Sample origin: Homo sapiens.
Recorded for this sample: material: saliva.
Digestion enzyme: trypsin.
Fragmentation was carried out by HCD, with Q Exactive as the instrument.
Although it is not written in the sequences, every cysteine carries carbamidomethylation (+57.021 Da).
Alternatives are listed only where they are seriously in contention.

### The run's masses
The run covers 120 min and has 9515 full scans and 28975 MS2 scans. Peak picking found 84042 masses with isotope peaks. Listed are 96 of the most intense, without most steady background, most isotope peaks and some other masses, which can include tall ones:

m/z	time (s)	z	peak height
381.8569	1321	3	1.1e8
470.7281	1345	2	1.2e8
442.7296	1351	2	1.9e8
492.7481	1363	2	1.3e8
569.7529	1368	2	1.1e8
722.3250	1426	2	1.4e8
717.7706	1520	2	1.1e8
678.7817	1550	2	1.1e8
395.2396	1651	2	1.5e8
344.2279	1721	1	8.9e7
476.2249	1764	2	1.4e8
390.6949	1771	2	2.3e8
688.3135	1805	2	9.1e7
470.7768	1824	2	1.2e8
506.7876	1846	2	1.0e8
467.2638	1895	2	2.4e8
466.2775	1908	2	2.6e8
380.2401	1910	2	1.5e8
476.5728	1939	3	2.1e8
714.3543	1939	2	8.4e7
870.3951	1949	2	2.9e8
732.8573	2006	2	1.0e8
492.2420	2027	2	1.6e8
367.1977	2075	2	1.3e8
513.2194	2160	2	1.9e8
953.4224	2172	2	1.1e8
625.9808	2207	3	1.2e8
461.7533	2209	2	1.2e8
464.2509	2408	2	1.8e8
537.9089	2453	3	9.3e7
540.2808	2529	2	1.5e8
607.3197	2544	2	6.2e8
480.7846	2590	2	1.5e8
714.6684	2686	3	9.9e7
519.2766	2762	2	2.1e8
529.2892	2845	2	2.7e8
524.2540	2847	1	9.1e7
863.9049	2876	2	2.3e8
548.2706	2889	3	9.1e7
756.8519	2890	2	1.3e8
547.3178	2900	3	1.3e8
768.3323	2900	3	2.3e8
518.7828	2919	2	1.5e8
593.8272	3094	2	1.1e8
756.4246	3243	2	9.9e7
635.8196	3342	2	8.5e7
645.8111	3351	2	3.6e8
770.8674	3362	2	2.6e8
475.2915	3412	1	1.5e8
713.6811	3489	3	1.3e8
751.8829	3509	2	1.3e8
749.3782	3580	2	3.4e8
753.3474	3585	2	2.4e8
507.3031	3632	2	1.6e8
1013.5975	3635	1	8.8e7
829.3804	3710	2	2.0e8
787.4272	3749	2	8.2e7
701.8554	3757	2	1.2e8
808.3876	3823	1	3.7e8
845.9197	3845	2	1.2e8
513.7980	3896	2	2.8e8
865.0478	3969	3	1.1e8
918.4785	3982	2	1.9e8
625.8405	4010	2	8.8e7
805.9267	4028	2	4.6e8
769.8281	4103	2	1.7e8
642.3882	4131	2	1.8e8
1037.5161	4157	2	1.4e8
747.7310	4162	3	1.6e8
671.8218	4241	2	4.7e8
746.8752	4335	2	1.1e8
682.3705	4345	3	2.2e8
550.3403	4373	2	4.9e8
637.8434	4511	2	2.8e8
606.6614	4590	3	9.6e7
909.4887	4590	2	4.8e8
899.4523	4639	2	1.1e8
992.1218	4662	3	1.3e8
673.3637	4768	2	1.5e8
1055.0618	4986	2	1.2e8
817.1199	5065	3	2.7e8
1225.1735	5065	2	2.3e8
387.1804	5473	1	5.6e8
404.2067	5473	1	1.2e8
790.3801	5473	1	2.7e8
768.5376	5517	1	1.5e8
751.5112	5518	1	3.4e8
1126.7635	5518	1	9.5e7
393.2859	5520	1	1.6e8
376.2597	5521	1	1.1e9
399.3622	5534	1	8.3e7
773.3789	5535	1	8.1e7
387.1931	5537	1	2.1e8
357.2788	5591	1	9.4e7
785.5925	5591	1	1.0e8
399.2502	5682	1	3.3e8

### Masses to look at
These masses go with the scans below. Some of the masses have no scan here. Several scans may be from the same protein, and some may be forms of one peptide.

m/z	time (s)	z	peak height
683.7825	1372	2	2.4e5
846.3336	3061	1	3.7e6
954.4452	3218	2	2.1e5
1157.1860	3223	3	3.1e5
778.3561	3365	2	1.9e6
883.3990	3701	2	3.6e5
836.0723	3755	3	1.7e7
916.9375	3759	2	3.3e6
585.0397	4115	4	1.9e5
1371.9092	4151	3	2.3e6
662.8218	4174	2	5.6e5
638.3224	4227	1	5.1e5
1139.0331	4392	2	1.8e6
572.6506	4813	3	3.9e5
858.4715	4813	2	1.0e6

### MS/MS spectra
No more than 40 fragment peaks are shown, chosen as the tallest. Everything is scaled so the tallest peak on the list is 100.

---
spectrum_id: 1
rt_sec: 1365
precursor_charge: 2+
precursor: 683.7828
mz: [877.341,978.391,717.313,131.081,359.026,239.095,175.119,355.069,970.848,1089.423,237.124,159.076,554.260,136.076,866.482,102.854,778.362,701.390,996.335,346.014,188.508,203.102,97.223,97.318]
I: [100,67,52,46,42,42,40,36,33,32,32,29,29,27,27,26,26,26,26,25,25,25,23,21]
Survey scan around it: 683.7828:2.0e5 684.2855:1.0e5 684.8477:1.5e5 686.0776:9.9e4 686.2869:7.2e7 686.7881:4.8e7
Assigned peaks:
175.119	y1
554.260	y4
717.313	y5
877.341	y6
978.391	y7
159.076	b2
1089.423	y8-H2O
131.081	a2
136.076	immonium Y
Ranking:
1. SATETCYTYDR | confident
From: Immunoglobulin J chain (JCHAIN, P01591)

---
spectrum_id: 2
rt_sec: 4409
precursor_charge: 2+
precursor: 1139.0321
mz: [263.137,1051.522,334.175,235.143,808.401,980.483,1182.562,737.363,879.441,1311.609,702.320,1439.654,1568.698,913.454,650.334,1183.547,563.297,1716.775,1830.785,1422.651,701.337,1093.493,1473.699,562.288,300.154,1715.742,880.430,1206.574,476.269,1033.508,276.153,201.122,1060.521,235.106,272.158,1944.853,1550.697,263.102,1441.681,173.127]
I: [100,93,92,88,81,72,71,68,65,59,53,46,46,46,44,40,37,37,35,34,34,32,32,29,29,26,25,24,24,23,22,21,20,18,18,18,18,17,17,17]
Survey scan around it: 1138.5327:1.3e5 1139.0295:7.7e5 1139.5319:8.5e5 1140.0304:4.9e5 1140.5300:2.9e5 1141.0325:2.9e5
Assigned peaks:
276.153	y2
476.269	y4
563.297	y5
650.334	y6
737.363	y7
808.401	y8
879.441	y9
980.483	y10
1051.522	y11
1182.562	y12
1311.609	y13
1439.654	y14
1568.698	y15
1830.785	y17
263.137	b2
334.175	b3
562.288	b5
1033.508	y11-H2O
1422.651	y14-NH3
1550.697	y15-H2O
235.143	a2
173.127	internal SL-CO
201.122	internal SL
235.106	internal DF-CO
263.102	internal DF
300.154	internal ALD
Ranking:
1. YVALDFEQEMATAASSSSLEK | confident
From: Actin, cytoplasmic 2 (ACTG1, P63261) (or a close relative)

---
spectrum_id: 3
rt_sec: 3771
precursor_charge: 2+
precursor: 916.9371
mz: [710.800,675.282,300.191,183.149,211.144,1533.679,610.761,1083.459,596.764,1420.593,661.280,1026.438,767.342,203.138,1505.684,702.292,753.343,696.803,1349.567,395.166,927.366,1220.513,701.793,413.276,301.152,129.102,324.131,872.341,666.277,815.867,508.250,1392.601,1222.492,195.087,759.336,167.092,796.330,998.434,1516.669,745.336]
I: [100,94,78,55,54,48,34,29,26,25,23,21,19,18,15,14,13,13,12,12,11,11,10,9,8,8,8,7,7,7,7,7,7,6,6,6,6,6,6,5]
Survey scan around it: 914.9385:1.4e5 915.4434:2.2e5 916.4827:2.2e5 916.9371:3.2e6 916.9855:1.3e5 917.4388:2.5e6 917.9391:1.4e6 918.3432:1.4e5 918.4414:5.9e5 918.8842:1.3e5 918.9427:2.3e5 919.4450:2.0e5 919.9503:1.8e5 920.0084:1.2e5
Assigned peaks:
203.138	y2
300.191	y3
413.276	y4
301.152	b3
796.330	b7
927.366	b8
1026.438	b9
1083.459	b10
1220.513	b11
610.761	b11(2+)
1349.567	b12
675.282	b12(2+)
1420.593	b13
710.800	b13(2+)
1533.679	b14
767.342	b14(2+)
815.867	b15(2+)
666.277	b12-H2O(2+)
701.793	b13-H2O(2+)
702.292	b13-NH3(2+)
998.434	a9
1392.601	a13
1505.684	a14
167.092	internal GH-CO
183.149	internal LP-CO
195.087	internal GH
211.144	internal LP
324.131	internal GHE
395.166	internal GHEA
Ranking:
1. KGDTFSCMVGHEALPLA | confident
From: Immunoglobulin heavy constant alpha 1 (IGHA1, P01876)

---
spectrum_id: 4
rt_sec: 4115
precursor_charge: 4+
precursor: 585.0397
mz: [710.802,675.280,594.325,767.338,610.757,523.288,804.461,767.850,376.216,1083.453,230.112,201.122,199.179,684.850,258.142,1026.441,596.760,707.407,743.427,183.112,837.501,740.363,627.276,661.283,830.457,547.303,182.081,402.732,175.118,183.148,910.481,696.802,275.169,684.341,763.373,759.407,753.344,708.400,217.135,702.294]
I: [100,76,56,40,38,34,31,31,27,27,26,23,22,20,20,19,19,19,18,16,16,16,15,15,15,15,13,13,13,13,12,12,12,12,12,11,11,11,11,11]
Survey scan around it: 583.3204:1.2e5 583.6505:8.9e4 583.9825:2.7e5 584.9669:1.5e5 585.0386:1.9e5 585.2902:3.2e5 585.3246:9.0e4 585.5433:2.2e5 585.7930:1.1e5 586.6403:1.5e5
Relative to scan 3, this peptide measures about 504.27 Da heavier. Recurring here: that scan's b9, b10, b11(2+), b12(2+), b13(2+) and b14(2+). Shifted by that mass: scan 3's y2 to 707.407 (y6 here), y3 to 804.461 (y7 here).
Assigned peaks:
275.169	y2
376.216	y3
523.288	y4
594.325	y5
707.407	y6
804.461	y7
402.732	y7(2+)
1026.441	b9
1083.453	b10
610.757	b11(2+)
675.280	b12(2+)
710.802	b13(2+)
767.338	b14(2+)
258.142	y2-NH3
702.294	b13-NH3(2+)
230.112	internal TQ
Ranking:
1. KGDTFSCMVGHEALPLAFTQK | confident
From: Immunoglobulin heavy constant alpha 1 (IGHA1, P01876)

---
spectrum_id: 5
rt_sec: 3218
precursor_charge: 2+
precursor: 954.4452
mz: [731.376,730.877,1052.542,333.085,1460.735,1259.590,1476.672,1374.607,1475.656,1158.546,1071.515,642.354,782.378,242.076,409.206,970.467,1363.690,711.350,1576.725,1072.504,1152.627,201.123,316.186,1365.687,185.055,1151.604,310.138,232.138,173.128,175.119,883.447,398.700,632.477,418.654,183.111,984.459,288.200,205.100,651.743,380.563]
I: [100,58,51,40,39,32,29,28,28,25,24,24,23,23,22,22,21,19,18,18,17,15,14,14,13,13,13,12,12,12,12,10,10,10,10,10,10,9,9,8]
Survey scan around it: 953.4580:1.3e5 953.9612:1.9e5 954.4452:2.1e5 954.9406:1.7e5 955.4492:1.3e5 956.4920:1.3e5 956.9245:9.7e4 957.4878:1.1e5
Assigned peaks:
175.119	y1
288.200	y2
711.350	y5
782.378	y6
883.447	y7
970.467	y8
1071.515	y9
1158.546	y10
1259.590	y11
1374.607	y12
1475.656	y13
1576.725	y14
201.123	b2
183.111	b2-H2O
173.128	a2
1476.672	y13 13C
Ranking:
1. VTMTTDTSTSTAYMELR | fairly confident
From: Immunoglobulin heavy variable 1-18 (IGHV1-18, A0A0C4DH31)

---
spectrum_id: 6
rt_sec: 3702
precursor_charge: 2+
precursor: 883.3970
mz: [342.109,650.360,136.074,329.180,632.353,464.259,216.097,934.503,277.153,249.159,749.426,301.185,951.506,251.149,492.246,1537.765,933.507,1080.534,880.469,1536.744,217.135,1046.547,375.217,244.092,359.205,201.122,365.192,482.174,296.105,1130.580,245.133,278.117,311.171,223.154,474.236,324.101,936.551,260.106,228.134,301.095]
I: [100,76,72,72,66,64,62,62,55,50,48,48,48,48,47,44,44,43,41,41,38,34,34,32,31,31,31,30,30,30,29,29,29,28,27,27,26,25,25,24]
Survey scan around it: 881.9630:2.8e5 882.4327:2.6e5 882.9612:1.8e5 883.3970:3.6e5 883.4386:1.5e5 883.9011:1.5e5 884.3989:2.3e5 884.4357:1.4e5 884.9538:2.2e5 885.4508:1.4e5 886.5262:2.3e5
Assigned peaks:
342.109	y2
251.149	b2
365.192	b3
464.259	b4
650.360	b6
749.426	b7
880.469	b8
951.506	b9
1080.534	b10
324.101	y2-H2O
482.174	y4-H2O
632.353	b6-H2O
223.154	a2
228.134	internal IN
244.092	internal ADG
136.074	immonium Y
Ranking:
1. HINVSVVMAEADGTCY | confident
From: Immunoglobulin alpha-2 heavy chain (P0DOX2)

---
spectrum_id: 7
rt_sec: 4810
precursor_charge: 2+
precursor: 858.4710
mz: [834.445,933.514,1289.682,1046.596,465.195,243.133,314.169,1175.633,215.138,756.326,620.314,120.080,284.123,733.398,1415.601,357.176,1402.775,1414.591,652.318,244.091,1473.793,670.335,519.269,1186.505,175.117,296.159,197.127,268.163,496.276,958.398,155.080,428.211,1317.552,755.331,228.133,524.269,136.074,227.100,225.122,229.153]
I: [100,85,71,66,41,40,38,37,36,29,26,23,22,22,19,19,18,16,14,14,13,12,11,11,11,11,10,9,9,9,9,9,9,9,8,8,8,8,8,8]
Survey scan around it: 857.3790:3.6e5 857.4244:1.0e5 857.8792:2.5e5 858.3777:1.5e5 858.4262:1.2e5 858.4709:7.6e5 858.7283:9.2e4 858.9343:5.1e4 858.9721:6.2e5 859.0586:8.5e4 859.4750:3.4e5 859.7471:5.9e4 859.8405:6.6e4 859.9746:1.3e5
Assigned peaks:
175.117	y1
519.269	y4
620.314	y5
733.398	y6
834.445	y7
933.514	y8
1046.596	y9
1175.633	y10
1289.682	y11
1402.775	y12
1473.793	y13
243.133	b2
314.169	b3
670.335	b6
225.122	b2-H2O
296.159	b3-H2O
524.269	b5-NH3
215.138	a2
228.133	internal LN
244.091	internal NE
357.176	internal LNE
428.211	internal ALNE
Ranking:
1. ELALNELVTLTCLAR | confident
From: Immunoglobulin alpha-2 heavy chain (P0DOX2) (or a close relative)

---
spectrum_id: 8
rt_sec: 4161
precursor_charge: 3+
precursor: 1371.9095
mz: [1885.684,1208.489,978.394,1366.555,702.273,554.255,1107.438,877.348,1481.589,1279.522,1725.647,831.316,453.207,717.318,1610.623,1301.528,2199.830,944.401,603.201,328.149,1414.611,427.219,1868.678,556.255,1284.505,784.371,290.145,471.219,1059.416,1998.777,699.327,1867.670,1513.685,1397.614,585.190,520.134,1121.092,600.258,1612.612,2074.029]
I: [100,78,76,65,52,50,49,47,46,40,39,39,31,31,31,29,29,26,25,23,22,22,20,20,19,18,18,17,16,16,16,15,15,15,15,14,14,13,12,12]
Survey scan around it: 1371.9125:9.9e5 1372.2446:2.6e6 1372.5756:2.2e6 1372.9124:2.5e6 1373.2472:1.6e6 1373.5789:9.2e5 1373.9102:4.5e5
Relative to scan 1, the neutral mass is about 2747.16 Da heavier. Recurring here: scan 1's y4, y5, y6 and y7.
Assigned peaks:
290.145	y2
453.207	y3
554.255	y4
717.318	y5
877.348	y6
978.394	y7
1107.438	y8
1208.489	y9
1279.522	y10
1366.555	y11
1481.589	y12
1610.623	y13
1725.647	y14
1885.684	y15
1998.777	y16
2199.830	y18
603.201	b5
702.273	b6
831.316	b7
944.401	b8
1301.528	b11
1414.611	b12
1513.685	b13
1867.670	y15-H2O
585.190	b5-H2O
1284.505	b11-NH3
328.149	internal PTE
427.219	internal PTEV
471.219	internal LDNQ
520.134	internal CDED
1868.678	y15-H2O 13C
Ranking:
1. CDPTEVELDNQIVTATQSNICDEDSATETCYTYDR | confident
From: Immunoglobulin J chain (JCHAIN, P01591)

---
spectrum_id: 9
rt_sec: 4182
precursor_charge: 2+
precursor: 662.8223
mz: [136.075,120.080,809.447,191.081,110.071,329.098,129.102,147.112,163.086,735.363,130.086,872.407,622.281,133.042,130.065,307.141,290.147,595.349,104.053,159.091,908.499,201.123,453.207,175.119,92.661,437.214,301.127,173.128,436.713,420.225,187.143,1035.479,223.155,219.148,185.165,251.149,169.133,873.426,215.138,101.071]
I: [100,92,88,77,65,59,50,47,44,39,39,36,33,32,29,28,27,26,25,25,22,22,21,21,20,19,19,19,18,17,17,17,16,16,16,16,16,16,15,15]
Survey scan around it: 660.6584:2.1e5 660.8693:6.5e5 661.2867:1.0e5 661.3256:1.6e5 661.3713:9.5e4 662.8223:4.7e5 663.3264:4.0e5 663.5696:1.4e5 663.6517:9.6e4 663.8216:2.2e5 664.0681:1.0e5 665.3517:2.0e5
Assigned peaks:
147.112	y1
307.141	y2
420.225	y3
622.281	y5
735.363	y6
872.407	y7
436.713	y7(2+)
1035.479	y8
191.081	b1
290.147	b2
453.207	b3
129.102	y1-H2O
130.086	y1-NH3
163.086	a1
173.128	internal LS-CO
201.123	internal LS
223.155	internal HL-CO
251.149	internal HL
301.127	internal YH
110.071	immonium H
120.080	immonium F
133.042	immonium C(cam)
136.075	immonium Y
437.214	y7(2+) 13C
Ranking:
1. (+43.01)-FVYHLSDLCK | fairly confident
From: Immunoglobulin J chain (JCHAIN, P01591)

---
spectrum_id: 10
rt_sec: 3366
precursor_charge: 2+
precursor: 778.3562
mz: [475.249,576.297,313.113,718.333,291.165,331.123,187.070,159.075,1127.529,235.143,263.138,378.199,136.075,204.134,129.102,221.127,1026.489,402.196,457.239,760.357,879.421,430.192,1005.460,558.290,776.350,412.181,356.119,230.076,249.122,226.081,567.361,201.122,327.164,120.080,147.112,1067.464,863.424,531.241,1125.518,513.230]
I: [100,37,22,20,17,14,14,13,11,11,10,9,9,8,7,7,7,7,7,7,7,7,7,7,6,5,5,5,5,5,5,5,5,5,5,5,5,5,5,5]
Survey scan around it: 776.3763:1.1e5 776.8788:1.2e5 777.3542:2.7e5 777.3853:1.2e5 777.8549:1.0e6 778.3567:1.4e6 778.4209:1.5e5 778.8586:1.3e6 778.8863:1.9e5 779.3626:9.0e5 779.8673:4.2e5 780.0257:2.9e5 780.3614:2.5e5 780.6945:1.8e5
Assigned peaks: nothing assigned
Ranking: not identified

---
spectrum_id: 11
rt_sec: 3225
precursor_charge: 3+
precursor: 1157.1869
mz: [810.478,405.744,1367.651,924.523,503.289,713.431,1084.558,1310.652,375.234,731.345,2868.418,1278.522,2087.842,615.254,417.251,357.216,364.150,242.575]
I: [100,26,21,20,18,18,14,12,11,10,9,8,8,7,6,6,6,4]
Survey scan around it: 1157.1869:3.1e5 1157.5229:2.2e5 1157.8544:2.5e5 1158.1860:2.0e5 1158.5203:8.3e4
Assigned peaks:
713.431	y7
357.216	y7(2+)
810.478	y8
405.744	y8(2+)
924.523	y9
Ranking:
1. TCQVNGRWSGQTAICDN(+0.98)GAGYCSNPGIPIGTR via the M+1 peak | doubtful
2. TCQVN(+0.98)GRWSGQTAICDNGAGYCSNPGIPIGTR via the M+1 peak | doubtful
From: Complement factor B (CFB, P00751), if the peptide is right

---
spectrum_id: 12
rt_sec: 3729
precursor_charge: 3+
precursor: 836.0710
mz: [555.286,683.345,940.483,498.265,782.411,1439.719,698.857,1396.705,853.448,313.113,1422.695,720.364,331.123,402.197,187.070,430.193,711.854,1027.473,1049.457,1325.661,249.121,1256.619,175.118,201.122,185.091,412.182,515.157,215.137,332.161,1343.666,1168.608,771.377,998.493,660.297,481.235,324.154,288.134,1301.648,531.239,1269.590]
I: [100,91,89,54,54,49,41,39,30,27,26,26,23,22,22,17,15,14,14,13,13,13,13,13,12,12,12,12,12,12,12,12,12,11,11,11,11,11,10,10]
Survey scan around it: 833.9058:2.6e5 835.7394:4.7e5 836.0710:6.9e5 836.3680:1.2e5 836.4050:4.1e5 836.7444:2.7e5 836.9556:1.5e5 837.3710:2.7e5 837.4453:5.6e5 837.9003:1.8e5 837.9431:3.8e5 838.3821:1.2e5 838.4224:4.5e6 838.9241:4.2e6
Assigned peaks: nothing assigned
Ranking: unidentified

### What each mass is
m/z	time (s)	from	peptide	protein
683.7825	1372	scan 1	SATETCYTYDR	JCHAIN
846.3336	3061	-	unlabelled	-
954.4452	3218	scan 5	VTMTTDTSTSTAYMELR	IGHV1-18
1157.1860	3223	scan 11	TCQVNGRWSGQTAICDN(+0.98)GAGYCSNPGIPIGTR via the M+1 peak (only a guess)	CFB, if the peptide is right
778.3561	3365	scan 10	unlabelled	-
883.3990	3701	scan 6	HINVSVVMAEADGTCY	Immunoglobulin alpha-2 heavy chain (P0DOX2)
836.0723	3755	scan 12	unlabelled	-
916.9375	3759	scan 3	KGDTFSCMVGHEALPLA	IGHA1
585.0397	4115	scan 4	KGDTFSCMVGHEALPLAFTQK	IGHA1
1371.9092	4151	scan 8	CDPTEVELDNQIVTATQSNICDEDSATETCYTYDR	JCHAIN
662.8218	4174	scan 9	(+43.01)-FVYHLSDLCK	JCHAIN
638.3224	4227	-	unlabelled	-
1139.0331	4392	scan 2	YVALDFEQEMATAASSSSLEK	ACTG1 (or a close relative)
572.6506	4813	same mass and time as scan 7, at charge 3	ELALNELVTLTCLAR	Immunoglobulin alpha-2 heavy chain (P0DOX2) (or a close relative)
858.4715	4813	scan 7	ELALNELVTLTCLAR	Immunoglobulin alpha-2 heavy chain (P0DOX2) (or a close relative)

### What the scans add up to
- Scans 1, 8 and 9: 3 peptides of Immunoglobulin J chain (JCHAIN, P01591). These scans cover residues 83-92 and 94-128 of its 159 residues.
- Scans 3 and 4: 2 peptides of Immunoglobulin heavy constant alpha 1 (IGHA1, P01876). These scans cover residues 307-327 of its 398 residues.
- Scans 6 and 7: 2 peptides of Immunoglobulin alpha-2 heavy chain (P0DOX2). These scans cover residues 341-355 and 440-455 of its 455 residues. 1 of the peptides could also come from a close relative.